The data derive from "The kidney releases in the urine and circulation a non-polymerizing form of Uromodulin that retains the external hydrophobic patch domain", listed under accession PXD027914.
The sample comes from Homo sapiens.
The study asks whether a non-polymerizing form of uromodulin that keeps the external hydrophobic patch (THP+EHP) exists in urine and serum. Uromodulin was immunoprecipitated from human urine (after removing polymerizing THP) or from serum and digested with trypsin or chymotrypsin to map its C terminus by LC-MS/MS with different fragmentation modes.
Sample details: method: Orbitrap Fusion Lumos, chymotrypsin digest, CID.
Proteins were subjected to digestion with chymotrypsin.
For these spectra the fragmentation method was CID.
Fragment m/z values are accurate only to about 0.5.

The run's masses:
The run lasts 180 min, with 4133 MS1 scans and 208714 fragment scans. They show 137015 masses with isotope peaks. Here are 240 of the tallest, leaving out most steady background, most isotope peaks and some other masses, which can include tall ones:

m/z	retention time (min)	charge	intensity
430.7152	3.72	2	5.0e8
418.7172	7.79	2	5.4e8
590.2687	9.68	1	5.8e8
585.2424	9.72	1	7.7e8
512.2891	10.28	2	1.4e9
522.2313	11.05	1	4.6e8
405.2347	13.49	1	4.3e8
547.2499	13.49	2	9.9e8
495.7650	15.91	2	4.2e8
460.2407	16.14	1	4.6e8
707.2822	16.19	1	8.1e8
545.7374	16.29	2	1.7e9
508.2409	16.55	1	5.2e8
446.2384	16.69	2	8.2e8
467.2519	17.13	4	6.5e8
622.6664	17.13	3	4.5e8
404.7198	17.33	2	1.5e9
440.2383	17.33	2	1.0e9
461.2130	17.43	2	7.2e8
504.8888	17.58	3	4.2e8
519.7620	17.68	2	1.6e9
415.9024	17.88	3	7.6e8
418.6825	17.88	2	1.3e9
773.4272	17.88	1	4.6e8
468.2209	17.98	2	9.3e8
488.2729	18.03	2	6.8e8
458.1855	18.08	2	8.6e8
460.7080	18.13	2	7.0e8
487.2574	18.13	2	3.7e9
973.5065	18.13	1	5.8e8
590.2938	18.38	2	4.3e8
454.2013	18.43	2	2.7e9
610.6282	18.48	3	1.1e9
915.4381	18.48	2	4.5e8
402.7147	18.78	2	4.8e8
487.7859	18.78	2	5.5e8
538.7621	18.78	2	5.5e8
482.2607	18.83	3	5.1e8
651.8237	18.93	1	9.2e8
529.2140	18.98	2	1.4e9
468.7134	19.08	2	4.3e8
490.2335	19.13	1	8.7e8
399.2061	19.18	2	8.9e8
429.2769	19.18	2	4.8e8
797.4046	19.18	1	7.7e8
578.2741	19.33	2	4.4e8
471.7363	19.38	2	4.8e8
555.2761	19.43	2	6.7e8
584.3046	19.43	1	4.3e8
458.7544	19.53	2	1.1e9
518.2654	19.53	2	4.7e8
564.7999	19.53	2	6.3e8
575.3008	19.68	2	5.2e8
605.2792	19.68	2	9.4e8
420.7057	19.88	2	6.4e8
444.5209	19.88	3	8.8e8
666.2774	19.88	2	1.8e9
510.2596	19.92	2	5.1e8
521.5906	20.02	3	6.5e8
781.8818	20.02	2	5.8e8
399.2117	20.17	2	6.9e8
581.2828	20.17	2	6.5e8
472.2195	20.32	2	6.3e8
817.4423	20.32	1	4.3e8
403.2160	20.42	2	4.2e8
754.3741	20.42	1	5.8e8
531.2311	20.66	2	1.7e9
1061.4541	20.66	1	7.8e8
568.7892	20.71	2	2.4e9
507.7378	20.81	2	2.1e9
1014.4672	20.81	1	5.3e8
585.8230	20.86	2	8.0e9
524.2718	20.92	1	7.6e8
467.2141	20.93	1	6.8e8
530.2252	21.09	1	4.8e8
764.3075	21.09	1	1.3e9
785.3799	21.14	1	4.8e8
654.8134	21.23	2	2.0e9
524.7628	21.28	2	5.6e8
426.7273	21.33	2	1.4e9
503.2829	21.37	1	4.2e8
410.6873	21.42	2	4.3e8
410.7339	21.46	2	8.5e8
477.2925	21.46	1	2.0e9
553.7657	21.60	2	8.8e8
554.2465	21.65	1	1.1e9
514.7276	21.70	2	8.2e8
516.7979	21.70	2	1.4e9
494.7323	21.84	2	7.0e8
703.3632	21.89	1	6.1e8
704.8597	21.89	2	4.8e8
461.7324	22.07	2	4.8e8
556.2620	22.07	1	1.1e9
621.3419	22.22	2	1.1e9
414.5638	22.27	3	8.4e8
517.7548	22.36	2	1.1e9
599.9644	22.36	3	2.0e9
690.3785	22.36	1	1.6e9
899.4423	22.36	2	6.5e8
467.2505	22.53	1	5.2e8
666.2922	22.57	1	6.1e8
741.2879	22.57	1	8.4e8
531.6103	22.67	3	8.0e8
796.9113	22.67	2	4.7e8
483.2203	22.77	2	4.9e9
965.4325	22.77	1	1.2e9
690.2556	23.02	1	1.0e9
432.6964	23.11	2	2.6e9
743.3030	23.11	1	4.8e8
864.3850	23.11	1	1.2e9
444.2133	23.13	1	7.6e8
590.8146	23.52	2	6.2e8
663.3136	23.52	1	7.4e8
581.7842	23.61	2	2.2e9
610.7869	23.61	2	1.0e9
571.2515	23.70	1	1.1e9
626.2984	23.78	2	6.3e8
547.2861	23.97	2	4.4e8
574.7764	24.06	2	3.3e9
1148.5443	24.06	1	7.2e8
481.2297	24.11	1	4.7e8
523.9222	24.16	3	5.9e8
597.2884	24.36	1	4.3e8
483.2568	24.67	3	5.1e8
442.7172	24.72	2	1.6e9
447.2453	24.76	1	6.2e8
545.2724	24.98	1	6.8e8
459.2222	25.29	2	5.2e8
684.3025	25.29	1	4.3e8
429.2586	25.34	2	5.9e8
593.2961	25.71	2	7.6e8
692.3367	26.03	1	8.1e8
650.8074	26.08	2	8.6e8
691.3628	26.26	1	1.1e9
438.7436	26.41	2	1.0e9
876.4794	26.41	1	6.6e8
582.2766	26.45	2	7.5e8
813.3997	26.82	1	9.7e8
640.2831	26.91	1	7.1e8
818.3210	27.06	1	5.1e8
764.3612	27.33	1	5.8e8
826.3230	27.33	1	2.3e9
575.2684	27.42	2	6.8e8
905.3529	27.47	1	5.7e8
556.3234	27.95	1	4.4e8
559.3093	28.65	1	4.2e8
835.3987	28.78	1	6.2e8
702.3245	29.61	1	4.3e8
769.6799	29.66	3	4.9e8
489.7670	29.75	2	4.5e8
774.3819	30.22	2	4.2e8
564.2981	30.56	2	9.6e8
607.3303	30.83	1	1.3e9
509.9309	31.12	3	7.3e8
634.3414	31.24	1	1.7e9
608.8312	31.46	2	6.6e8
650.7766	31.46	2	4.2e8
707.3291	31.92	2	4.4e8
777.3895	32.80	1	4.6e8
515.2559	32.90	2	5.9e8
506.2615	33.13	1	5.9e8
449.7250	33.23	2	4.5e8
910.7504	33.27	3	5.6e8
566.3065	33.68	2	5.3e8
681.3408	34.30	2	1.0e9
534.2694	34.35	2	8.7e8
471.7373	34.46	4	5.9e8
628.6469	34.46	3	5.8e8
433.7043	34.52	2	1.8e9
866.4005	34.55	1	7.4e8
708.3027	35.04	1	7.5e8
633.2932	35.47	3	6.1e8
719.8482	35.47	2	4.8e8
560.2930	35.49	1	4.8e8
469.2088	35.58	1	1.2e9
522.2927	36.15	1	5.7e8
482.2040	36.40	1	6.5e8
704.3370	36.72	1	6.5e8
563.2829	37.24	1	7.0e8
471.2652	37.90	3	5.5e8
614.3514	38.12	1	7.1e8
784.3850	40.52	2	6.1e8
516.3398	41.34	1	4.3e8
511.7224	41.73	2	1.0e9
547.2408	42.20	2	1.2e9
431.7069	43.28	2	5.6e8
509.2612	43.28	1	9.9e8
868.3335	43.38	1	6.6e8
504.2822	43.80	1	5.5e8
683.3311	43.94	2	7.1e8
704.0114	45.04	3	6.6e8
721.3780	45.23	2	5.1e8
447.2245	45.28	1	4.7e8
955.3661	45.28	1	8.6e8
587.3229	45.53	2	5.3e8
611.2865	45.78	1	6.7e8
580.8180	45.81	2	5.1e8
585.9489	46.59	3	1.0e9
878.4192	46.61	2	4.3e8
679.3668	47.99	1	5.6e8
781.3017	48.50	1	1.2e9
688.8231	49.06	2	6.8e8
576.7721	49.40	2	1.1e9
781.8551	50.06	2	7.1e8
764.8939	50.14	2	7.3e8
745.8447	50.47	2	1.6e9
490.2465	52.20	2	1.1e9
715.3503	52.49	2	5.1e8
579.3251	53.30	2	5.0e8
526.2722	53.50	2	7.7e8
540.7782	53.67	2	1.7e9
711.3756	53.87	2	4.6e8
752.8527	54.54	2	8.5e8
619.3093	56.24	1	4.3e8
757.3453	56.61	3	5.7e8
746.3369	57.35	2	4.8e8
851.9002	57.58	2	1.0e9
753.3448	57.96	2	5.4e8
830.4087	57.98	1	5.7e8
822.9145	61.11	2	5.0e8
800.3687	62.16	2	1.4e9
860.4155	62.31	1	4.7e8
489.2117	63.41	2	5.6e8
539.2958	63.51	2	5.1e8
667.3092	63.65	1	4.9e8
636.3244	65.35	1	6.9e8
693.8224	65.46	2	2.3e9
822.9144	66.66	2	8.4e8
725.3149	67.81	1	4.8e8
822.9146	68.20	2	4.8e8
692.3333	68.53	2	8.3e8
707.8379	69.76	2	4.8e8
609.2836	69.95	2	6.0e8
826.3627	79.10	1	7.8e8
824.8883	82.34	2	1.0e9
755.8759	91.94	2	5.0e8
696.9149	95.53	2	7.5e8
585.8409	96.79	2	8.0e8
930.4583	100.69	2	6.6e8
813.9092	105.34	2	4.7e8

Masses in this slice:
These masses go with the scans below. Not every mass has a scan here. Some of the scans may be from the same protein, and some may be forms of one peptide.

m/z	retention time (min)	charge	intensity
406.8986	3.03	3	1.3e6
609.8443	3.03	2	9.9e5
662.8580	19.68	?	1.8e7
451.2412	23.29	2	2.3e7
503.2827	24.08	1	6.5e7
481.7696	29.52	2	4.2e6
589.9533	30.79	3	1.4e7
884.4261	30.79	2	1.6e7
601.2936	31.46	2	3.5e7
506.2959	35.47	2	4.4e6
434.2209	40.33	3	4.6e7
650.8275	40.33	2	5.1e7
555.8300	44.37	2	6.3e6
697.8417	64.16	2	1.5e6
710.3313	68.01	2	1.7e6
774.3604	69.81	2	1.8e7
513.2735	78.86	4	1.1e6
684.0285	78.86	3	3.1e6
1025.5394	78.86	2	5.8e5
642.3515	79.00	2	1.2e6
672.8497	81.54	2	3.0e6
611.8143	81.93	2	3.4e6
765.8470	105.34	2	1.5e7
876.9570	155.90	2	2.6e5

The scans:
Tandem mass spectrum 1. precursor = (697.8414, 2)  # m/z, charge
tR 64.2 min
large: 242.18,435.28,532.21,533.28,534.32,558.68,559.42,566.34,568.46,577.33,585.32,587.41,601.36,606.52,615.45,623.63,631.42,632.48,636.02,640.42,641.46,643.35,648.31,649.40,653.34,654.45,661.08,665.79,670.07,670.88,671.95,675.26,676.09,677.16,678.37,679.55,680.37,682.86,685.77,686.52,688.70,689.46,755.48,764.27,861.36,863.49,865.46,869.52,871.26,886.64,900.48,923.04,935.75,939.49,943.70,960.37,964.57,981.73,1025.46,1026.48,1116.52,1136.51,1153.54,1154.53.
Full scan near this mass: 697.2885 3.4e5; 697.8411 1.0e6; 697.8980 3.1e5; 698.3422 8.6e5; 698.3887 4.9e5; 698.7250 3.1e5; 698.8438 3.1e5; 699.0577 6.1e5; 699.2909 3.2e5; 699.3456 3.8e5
Ion assignments: 242.18 b2; 435.28 y3; 534.32 y4; 577.33 y9++; 615.45 b10++; 631.42 b5 or y5-H2O; 641.46 y10++; 649.40 y5; 688.70 precursor-H2O++; 764.27 y6; 861.36 b7; 865.46 y7; 960.37 b8; 1025.46 y8; 1026.48 y8 M+1; 1116.52 b9; 1136.51 y9-NH3; 1153.54 y9; 1154.53 y9 M+1
Match: IQQC[Carbamidomethyl]TDDVRLF
Reliability: high
From: Coactosin-like protein (COTL1, Q14019)

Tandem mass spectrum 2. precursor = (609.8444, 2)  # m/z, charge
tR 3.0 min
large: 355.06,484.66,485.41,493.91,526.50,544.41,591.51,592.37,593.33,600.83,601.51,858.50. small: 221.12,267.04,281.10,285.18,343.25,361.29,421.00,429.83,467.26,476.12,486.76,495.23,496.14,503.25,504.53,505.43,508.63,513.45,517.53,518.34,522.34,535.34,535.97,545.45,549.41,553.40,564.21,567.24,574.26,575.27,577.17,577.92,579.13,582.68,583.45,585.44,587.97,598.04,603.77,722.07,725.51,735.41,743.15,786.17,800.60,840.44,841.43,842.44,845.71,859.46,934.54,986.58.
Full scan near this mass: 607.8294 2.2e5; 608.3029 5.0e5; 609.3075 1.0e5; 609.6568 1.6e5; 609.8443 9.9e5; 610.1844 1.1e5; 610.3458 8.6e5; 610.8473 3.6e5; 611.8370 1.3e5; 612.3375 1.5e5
Ion assignments: 361.29 y3; 476.12 y4; 484.66 b4 or b9-H2O++; 493.91 b9++; 544.41 b10++; 600.83 precursor-H2O++; 735.41 y7; 840.44 b8-H2O; 841.43 b8-NH3; 842.44 b8-NH3 M+1; 858.50 b8; 859.46 b8 M+1; 934.54 y9; 986.58 b9
Match: QRAKTGTDKTL
Reliability: high
From: Coactosin-like protein (COTL1, Q14019)

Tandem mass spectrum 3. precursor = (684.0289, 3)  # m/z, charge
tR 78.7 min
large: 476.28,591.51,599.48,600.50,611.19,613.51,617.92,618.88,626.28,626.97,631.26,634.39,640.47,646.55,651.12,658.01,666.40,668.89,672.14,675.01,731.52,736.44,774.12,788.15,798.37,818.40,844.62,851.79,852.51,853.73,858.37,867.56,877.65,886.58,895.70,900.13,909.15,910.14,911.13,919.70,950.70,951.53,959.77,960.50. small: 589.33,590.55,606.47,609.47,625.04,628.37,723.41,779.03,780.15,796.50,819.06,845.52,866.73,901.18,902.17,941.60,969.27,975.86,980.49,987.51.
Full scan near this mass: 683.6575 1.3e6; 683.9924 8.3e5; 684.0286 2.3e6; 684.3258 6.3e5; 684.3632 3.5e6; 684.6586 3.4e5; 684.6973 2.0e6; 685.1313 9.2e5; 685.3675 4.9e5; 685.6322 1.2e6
Ion assignments: 476.28 y4; 589.33 y5; 600.50 b10++; 640.47 b16+++; 658.01 b11++; 731.52 b12++ or y12-H2O++; 736.44 y6; 788.15 b13++; 818.40 y13++; 851.79 b14++ or y7; 895.70 b15++; 919.70 y15++; 941.60 b8; 959.77 b16++; 980.49 y8
Match: VISDRKELEEDFIKSEL
Reliability: high
From: Coactosin-like protein (COTL1, Q14019)

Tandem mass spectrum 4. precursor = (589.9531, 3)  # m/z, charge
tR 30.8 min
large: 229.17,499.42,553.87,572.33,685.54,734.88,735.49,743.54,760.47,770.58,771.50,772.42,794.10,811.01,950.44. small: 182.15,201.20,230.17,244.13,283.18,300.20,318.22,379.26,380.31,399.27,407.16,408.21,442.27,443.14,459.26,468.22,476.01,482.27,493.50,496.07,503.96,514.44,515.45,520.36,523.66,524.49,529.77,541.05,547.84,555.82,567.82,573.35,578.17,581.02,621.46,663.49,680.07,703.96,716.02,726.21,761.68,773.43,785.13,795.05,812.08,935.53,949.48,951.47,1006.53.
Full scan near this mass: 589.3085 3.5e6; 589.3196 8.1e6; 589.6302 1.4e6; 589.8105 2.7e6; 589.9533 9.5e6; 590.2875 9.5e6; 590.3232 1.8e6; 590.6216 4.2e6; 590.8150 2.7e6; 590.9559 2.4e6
Ion assignments: 182.15 y1; 201.20 a2; 229.17 b2; 283.18 y2; 300.20 b3; 399.27 b4; 555.82 b10++; 621.46 y10++; 663.49 b12++; 685.54 y11++; 743.54 b13++; 770.58 y13++; 785.13 b14-H2O++; 794.10 b14++
Match: DLAVQERAARSQC[Carbamidomethyl]TY
Reliability: high
From: Carboxypeptidase N subunit 2 (CPN2, P22792)

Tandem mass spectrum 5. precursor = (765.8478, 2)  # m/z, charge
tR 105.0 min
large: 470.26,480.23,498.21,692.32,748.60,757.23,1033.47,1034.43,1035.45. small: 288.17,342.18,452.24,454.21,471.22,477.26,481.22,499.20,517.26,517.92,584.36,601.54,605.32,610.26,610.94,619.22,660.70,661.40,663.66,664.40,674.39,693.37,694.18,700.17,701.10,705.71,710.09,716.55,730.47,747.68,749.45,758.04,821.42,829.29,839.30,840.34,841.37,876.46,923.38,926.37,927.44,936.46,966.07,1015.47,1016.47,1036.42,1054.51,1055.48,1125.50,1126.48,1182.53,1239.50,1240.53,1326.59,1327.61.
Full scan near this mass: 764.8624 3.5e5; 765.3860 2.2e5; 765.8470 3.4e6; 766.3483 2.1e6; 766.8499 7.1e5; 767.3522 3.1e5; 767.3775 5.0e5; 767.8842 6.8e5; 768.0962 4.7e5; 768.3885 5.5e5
Ion assignments: 470.26 a4; 477.26 y5; 480.23 b4-H2O; 498.21 b4; 499.20 b4 M+1; 517.26 y10++; 605.32 y6; 610.26 y11++; 660.70 y12++; 692.32 y7 or b6-H2O; 839.30 b7; 840.34 b7 M+1; 926.37 b8; 927.44 b8 M+1; 1015.47 y10-H2O; 1033.47 y10; 1034.43 y10 M+1; 1054.51 b9; 1125.50 b10; 1182.53 b11; 1326.59 b13; 1327.61 b13 M+1
Match: [Gln->pyro-Glu]-QVTWPDESKAGGSW
Reliability: high
From: Carboxypeptidase N subunit 2 (CPN2, P22792)

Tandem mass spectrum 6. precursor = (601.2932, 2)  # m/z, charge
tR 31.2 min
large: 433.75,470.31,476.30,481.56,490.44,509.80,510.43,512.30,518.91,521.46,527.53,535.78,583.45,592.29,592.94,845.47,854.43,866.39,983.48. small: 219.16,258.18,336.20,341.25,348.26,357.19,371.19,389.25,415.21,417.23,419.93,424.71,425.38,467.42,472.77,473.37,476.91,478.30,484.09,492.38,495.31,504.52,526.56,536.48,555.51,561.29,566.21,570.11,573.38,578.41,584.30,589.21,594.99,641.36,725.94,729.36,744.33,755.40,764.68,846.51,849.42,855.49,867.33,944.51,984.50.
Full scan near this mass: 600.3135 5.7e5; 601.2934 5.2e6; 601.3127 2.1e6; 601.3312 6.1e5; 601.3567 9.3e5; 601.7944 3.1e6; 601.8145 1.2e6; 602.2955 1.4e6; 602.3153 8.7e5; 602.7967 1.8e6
Ion assignments: 258.18 b2; 336.20 y3; 357.19 b3; 433.75 b7++; 472.77 y8++; 473.37 y4; 490.44 b8++; 512.30 y9-H2O++; 518.91 b9++; 521.46 y9++; 592.29 precursor-H2O++; 729.36 b6; 744.33 y6; 845.47 y7; 846.51 y7 M+1; 849.42 b7-NH3; 866.39 b7; 867.33 b7 M+1; 944.51 y8
Match: C[Carbamidomethyl]PVTRDHLGF
Reliability: high
From: Carboxypeptidase N subunit 2 (CPN2, P22792)

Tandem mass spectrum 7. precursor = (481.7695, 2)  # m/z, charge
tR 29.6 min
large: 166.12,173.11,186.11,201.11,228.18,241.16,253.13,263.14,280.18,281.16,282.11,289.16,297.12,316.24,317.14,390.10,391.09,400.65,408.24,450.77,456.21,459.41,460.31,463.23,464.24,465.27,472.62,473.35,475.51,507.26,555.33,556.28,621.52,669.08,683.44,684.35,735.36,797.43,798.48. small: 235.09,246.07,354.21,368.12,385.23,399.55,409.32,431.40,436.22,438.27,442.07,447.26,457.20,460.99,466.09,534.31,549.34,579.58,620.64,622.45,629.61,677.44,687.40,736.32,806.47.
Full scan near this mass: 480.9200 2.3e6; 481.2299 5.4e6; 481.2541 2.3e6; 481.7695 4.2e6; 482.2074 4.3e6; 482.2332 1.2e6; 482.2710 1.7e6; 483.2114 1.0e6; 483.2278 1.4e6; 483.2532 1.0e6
Ion assignments: 166.12 y1; 228.18 b2; 263.14 y2-NH3; 280.18 y2; 408.24 y3; 409.32 y3 M+1; 438.27 b4-H2O; 456.21 b4; 457.20 b4 M+1; 472.62 precursor-H2O++; 507.26 y4; 555.33 b5; 556.28 b5 M+1; 683.44 b6; 684.35 b6 M+1; 735.36 y6; 736.32 y6 M+1; 797.43 b7; 798.48 b7 M+1
Match: VKEVVQNF
Reliability: fairly high
From: Coactosin-like protein (COTL1, Q14019)

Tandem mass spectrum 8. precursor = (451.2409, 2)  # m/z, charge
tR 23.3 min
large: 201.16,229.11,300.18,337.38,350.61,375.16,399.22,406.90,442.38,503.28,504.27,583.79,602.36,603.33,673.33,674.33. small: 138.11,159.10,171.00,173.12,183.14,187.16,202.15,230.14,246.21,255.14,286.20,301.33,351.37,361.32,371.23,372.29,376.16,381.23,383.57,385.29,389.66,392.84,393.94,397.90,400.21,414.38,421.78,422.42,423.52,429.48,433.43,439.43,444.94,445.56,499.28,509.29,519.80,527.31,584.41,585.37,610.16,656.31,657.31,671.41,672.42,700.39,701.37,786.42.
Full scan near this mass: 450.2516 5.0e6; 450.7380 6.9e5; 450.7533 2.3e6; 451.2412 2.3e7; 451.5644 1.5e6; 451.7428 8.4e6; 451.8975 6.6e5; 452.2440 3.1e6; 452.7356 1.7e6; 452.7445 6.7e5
Relative to scan 4, the neutral mass is about 866.37 Da lighter. The peaks in common include that scan's b2, b3 and b4. Moved by the same mass, divided by the ion's charge: that scan's y13++ to 337.38 (y6++ here).
Ion assignments: 201.16 a2; 229.11 b2; 246.21 y2; 300.18 b3; 337.38 y6++; 371.23 a4; 375.16 y3; 376.16 y3 M+1; 381.23 b4-H2O; 399.22 b4; 400.21 b4 M+1; 406.90 b7++; 442.38 precursor-H2O++; 503.28 y4; 504.27 y4 M+1; 509.29 b5-H2O; 527.31 b5; 584.41 y5-H2O; 602.36 y5; 603.33 y5 M+1; 673.33 y6; 674.33 y6 M+1
Match: DLAVQERA
Reliability: high
From: Carboxypeptidase N subunit 2 (CPN2, P22792)

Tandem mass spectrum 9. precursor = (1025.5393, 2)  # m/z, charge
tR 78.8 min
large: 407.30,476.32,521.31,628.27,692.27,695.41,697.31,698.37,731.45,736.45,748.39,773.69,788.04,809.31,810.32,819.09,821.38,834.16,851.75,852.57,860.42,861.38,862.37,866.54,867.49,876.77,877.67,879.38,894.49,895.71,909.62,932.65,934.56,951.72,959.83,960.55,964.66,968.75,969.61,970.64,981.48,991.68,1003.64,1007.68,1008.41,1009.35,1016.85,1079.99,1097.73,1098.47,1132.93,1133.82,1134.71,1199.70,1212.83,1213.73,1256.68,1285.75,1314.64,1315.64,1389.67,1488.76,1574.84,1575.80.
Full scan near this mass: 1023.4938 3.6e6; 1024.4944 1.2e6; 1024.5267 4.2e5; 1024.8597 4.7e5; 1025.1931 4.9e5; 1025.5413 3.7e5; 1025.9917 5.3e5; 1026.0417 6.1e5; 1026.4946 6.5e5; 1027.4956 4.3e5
The same neutral mass as scan 3, in a different charge state and at about the same time. Recurring here: that scan's b13++, b15++, y4 and y6.
Ion assignments: 476.32 y4; 731.45 b12++ or y12-H2O++; 736.45 y6; 788.04 b13++; 895.71 b15++; 1016.85 precursor-H2O++; 1199.70 b10; 1314.64 b11; 1315.64 b11 M+1; 1574.84 b13; 1575.80 b13 M+1
Match: VISDRKELEEDFIKSEL
Reliability: fairly high
From: Coactosin-like protein (COTL1, Q14019)

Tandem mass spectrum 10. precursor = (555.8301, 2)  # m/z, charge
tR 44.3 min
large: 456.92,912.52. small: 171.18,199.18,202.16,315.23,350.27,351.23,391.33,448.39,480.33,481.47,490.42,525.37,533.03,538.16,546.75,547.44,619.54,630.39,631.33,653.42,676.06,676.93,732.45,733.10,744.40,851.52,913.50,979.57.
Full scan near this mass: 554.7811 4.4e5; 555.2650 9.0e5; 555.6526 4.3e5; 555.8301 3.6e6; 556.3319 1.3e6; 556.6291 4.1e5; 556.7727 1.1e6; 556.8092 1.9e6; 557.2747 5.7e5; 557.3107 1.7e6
Ion assignments: 171.18 a2; 199.18 b2; 456.92 y8++; 480.33 b5; 490.42 b9++; 546.75 precursor-H2O++; 851.52 b8; 912.52 y8; 913.50 y8 M+1; 979.57 b9
Match: VVPALNEKQL
Reliability: high
From: Carboxypeptidase N subunit 2 (CPN2, P22792)

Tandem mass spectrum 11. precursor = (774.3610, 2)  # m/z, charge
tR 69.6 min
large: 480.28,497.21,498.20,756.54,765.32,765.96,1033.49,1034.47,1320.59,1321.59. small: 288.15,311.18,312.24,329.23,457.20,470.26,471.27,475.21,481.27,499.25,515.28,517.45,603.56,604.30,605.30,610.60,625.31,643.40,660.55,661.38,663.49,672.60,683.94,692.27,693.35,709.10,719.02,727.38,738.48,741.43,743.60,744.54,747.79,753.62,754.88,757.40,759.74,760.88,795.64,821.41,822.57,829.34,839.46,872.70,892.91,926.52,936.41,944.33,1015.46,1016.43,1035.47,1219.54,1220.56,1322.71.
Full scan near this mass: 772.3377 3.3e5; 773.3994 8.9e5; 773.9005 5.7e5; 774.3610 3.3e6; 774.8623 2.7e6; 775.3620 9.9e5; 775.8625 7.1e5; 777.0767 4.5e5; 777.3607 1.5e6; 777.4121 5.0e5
Relative to scan 5, the neutral mass is about 17.03 Da heavier. Shared peaks include scan 5's y6, y10 and y11++. Shifted by that mass: scan 5's b4 to 515.28.
Ion assignments: 311.18 b3-H2O; 329.23 b3; 497.21 b4-H2O; 515.28 b4; 605.30 y6; 610.60 y11++; 692.27 y7; 693.35 y7 M+1; 727.38 b6; 765.32 precursor-H2O++; 821.41 y8; 839.46 b7-NH3; 936.41 y9; 1015.46 y10-H2O; 1033.49 y10; 1034.47 y10 M+1; 1219.54 y11; 1220.56 y11 M+1; 1320.59 y12; 1321.59 y12 M+1
Match: QVTWPDESKAGGSW
Reliability: high
From: Carboxypeptidase N subunit 2 (CPN2, P22792)

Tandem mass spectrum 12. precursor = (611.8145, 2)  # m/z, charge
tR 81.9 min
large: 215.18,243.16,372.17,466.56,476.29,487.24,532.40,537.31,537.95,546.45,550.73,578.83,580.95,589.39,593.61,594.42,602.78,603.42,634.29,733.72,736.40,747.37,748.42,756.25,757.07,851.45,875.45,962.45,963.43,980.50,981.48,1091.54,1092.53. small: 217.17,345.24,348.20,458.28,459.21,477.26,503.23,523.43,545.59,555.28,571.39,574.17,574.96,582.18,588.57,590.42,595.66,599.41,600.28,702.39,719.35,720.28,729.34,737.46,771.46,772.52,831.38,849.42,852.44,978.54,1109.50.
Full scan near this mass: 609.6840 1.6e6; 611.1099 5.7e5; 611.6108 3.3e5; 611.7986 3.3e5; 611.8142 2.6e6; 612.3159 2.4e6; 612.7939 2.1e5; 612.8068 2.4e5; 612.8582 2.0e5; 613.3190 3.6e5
Compared with scan 9, this peptide measures about 827.45 Da lighter. Recurring here: that scan's y4 and y6. Shifted by that mass: scan 9's b10 to 372.17 (b3 here), b11 to 487.24 (b4 here), b13 to 747.37 (b6 here).
Ion assignments: 215.18 a2; 243.16 b2; 348.20 y3; 372.17 b3; 458.28 y4-H2O; 476.29 y4; 477.26 y4 M+1; 487.24 b4; 546.45 b9++ or y9-H2O++; 555.28 y9++; 571.39 y5-H2O; 589.39 y5; 590.42 y5 M+1; 602.78 precursor-H2O++; 634.29 b5; 729.34 b6-H2O; 736.40 y6; 737.46 y6 M+1; 747.37 b6; 748.42 b6 M+1; 851.45 y7; 852.44 y7 M+1; 875.45 b7; 962.45 b8; 980.50 y8; 981.48 y8 M+1; 1091.54 b9; 1109.50 y9
Match: LEEDFIKSEL
Reliability: high
From: Coactosin-like protein (COTL1, Q14019)

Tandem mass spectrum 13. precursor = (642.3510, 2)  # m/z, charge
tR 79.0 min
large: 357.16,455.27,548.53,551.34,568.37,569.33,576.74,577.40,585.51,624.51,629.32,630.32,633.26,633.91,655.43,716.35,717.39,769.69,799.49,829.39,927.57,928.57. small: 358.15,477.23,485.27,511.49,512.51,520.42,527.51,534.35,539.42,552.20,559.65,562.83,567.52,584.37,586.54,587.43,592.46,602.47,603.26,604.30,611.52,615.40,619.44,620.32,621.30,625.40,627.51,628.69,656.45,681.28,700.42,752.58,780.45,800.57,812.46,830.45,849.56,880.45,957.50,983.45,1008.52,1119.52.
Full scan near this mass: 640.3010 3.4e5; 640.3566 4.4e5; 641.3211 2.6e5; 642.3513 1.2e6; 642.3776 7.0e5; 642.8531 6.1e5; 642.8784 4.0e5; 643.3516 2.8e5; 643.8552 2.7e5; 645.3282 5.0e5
Ion assignments: 455.27 b4; 551.34 b5-NH3; 552.20 b5-NH3 M+1; 568.37 b5; 569.33 b5 M+1; 629.32 y6; 630.32 y6 M+1; 633.26 precursor-H2O++; 655.43 b6; 656.45 b6 M+1; 716.35 y7; 717.39 y7 M+1; 812.46 y8-NH3; 829.39 y8; 830.45 y8 M+1; 880.45 b8; 957.50 y9; 1008.52 b9
Match: LNVQLSPQQGSL
Reliability: high
From: Carboxypeptidase N subunit 2 (CPN2, P22792)

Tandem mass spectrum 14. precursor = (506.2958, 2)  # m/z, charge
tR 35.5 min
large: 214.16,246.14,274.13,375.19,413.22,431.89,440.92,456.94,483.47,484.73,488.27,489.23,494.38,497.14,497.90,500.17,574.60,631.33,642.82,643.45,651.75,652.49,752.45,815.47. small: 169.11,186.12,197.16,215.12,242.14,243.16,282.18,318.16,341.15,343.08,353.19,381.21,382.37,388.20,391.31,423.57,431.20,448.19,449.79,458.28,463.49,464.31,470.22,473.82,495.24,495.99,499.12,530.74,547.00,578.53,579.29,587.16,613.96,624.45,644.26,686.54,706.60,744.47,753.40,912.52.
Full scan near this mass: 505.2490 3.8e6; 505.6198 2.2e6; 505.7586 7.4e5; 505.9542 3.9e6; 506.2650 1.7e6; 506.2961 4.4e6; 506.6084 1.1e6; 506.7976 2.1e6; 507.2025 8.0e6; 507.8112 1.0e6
Relative to scan 10, this peptide measures about 99.07 Da lighter. The peaks in common include scan 10's y8 and y8++. Moved by the same mass, divided by the ion's charge: that scan's b5 to 381.21 (b4 here), b8 to 752.45 (b7 here), b9++ to 440.92 (b8++ here).
Ion assignments: 169.11 a2; 197.16 b2; 242.14 y2-H2O; 381.21 b4; 388.20 y3; 440.92 b8++; 456.94 y8++; 497.14 precursor-H2O++; 624.45 b6; 631.33 y5; 744.47 y6; 752.45 b7; 753.40 b7 M+1; 815.47 y7; 912.52 y8
Match: VPALNEKQL
Reliability: high
From: Carboxypeptidase N subunit 2 (CPN2, P22792)

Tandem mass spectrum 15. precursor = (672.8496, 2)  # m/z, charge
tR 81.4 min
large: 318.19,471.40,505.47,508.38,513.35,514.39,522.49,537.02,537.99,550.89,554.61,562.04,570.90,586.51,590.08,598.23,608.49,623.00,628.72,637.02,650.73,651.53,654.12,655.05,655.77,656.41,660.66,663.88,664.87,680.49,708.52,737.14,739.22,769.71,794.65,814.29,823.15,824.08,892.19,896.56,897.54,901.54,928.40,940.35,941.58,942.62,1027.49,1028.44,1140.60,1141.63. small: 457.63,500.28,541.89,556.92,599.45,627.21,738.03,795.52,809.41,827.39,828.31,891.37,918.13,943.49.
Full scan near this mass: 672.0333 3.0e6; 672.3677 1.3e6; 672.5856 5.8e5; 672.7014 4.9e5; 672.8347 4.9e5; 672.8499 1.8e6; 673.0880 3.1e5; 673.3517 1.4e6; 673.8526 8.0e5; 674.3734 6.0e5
Ion assignments: 318.19 y2; 514.39 b10++; 570.90 b11++; 598.23 b5; 663.88 precursor-H2O++; 928.40 b9; 1027.49 b10; 1028.44 b10 M+1; 1140.60 b11; 1141.63 b11 M+1
Match: NLVRDDGSAVIW
Reliability: medium
From: Coactosin-like protein (COTL1, Q14019), if the peptide is right

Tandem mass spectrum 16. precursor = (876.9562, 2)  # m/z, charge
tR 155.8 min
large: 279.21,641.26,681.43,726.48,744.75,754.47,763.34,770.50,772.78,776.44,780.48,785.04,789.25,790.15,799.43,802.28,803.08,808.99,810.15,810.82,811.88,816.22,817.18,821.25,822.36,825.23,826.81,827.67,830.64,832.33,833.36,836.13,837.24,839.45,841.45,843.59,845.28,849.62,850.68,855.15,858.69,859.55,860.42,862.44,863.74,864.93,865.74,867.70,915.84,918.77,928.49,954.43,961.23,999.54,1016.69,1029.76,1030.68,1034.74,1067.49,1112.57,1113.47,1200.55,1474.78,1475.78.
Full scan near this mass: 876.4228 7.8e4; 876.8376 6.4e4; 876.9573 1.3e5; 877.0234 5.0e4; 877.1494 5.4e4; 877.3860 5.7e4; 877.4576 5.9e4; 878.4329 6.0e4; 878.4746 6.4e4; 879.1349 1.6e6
Ion assignments: 279.21 y2; 641.26 y5; 754.47 y6; 799.43 b7; 928.49 b8; 954.43 y8; 999.54 b9; 1067.49 y9; 1112.57 b10; 1113.47 b10 M+1; 1474.78 b13; 1475.78 b13 M+1
Match: TKVEDIIEAINTFPY
Reliability: high
From: Collagen alpha-1(XII) chain (COL12A1, Q99715)

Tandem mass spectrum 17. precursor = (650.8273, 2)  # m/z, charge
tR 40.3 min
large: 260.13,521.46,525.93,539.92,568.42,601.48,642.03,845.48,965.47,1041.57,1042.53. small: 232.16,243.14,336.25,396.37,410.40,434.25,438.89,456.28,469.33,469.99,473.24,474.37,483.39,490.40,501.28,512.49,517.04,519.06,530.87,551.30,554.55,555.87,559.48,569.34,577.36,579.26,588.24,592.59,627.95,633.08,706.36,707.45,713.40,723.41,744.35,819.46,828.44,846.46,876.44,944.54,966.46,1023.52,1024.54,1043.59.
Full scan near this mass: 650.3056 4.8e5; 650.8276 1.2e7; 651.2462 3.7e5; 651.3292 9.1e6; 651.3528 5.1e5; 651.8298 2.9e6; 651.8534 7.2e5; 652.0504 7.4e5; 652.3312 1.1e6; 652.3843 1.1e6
Relative to scan 6, this peptide measures about 99.07 Da heavier. Recurring here: that scan's y3, y4, y6, y7, y8 and y9++. Moved by the same mass, divided by the ion's charge: that scan's b7 to 965.47 (b8 here), b7++ to 483.39 (b8++ here), b8++ to 539.92 (b9++ here), b9++ to 568.42 (b10++ here).
Ion assignments: 232.16 a2; 243.14 b2-NH3; 260.13 b2; 336.25 y3; 473.24 y4; 474.37 y4 M+1; 483.39 b8++; 521.46 y9++; 539.92 b9++; 568.42 b10++; 588.24 y5; 601.48 y10++; 642.03 precursor-H2O++; 713.40 b6; 744.35 y6; 845.48 y7; 846.46 y7 M+1; 944.54 y8; 965.47 b8; 966.46 b8 M+1; 1023.52 y9-H2O; 1041.57 y9; 1042.53 y9 M+1
Match: VC[Carbamidomethyl]PVTRDHLGF
Reliability: high
From: Carboxypeptidase N subunit 2 (CPN2, P22792)

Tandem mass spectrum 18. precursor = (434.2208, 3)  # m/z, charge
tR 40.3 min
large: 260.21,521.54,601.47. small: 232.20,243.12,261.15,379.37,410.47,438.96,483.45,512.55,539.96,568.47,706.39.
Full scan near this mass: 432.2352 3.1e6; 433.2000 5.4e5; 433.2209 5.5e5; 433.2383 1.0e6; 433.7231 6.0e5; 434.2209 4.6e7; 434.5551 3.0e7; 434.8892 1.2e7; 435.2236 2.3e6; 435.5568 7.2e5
The same neutral mass as scan 17, at another charge and at about the same time. The peaks in common include that scan's b2, b8++, b9++, b10++, y9++ and y10++.
Ion assignments: 232.20 a2; 260.21 b2; 483.45 b8++; 521.54 y9++; 539.96 b9++; 568.47 b10++; 601.47 y10++
Match: VC[Carbamidomethyl]PVTRDHLGF
Reliability: high
From: Carboxypeptidase N subunit 2 (CPN2, P22792)

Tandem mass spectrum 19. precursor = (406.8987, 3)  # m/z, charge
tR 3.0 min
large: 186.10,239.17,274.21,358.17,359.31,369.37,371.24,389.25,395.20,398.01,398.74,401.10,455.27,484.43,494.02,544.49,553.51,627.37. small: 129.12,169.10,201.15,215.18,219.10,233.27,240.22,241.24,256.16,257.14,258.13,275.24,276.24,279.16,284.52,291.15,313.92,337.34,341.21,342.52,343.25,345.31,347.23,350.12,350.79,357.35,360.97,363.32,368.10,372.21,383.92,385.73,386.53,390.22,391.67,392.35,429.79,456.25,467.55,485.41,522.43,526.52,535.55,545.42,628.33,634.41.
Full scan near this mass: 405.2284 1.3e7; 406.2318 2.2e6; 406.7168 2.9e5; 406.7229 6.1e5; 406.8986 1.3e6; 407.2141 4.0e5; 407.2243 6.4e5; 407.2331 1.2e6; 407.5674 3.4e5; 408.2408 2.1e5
Ion assignments: 233.27 y2; 359.31 y7-H2O++; 401.10 precursor-H2O+++; 484.43 b4; 485.41 b4 M+1; 494.02 b9++; 544.49 b10++; 634.41 y6
Match: QRAKTGTDKTL
Reliability: high
From: Coactosin-like protein (COTL1, Q14019)

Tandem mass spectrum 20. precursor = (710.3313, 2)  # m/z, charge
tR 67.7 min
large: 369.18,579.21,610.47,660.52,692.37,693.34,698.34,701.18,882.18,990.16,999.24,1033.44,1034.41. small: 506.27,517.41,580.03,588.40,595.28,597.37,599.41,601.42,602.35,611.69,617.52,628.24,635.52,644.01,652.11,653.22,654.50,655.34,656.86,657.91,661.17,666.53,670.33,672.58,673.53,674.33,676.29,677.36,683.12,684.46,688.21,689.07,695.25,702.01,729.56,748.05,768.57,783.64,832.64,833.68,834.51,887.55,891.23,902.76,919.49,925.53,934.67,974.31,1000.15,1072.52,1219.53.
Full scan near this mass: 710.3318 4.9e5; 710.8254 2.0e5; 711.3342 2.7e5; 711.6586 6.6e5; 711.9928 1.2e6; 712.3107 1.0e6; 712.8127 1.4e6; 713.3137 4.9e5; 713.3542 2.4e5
Compared with scan 11, this peptide measures about 128.06 Da lighter. Recurring here: that scan's y7, y10, y11 and y11++. Moved by the same mass: scan 11's b6 to 599.41 (b5 here).
Ion assignments: 369.18 b3-H2O; 517.41 y10++; 599.41 b5; 610.47 y11++; 661.17 y12++; 674.33 y7-H2O; 692.37 y7; 693.34 y7 M+1; 701.18 precursor-H2O++; 925.53 b8-H2O; 1033.44 y10; 1034.41 y10 M+1; 1219.53 y11
Match: VTWPDESKAGGSW
Reliability: fairly high
From: Carboxypeptidase N subunit 2 (CPN2, P22792)

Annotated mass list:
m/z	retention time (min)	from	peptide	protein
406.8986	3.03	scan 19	QRAKTGTDKTL	COTL1
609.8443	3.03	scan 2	QRAKTGTDKTL	COTL1
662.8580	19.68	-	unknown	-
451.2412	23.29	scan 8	DLAVQERA	CPN2
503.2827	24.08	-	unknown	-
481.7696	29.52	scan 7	VKEVVQNF	COTL1
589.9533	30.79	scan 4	DLAVQERAARSQC[Carbamidomethyl]TY	CPN2
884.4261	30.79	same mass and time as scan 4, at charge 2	DLAVQERAARSQC[Carbamidomethyl]TY	CPN2
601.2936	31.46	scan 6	C[Carbamidomethyl]PVTRDHLGF	CPN2
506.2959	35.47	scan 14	VPALNEKQL	CPN2
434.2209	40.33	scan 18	VC[Carbamidomethyl]PVTRDHLGF	CPN2
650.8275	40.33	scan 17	VC[Carbamidomethyl]PVTRDHLGF	CPN2
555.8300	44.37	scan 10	VVPALNEKQL	CPN2
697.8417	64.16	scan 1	IQQC[Carbamidomethyl]TDDVRLF	COTL1
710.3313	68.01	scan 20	VTWPDESKAGGSW	CPN2
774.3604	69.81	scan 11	QVTWPDESKAGGSW	CPN2
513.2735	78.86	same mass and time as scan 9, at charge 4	VISDRKELEEDFIKSEL	COTL1
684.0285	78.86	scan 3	VISDRKELEEDFIKSEL	COTL1
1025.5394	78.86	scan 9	VISDRKELEEDFIKSEL	COTL1
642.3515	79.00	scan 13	LNVQLSPQQGSL	CPN2
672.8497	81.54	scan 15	NLVRDDGSAVIW (uncertain)	COTL1, if the peptide is right
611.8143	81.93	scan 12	LEEDFIKSEL	COTL1
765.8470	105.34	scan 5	[Gln->pyro-Glu]-QVTWPDESKAGGSW	CPN2
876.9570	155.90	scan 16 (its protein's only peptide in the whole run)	TKVEDIIEAINTFPY	COL12A1 (rests on one peptide)

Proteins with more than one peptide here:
- Scans 1, 2, 3, 7, 9, 12 and 19: 5 peptides of Coactosin-like protein (COTL1, Q14019). These scans cover residues 49-59, 90-108 and 113-129 of its 142 residues. Scan 15 may belong here too.
- Scans 4, 5, 6, 8, 10, 11, 13, 14, 17, 18 and 20: 9 peptides of Carboxypeptidase N subunit 2 (CPN2, P22792). These scans cover residues 434-483 and 502-513 of its 545 residues.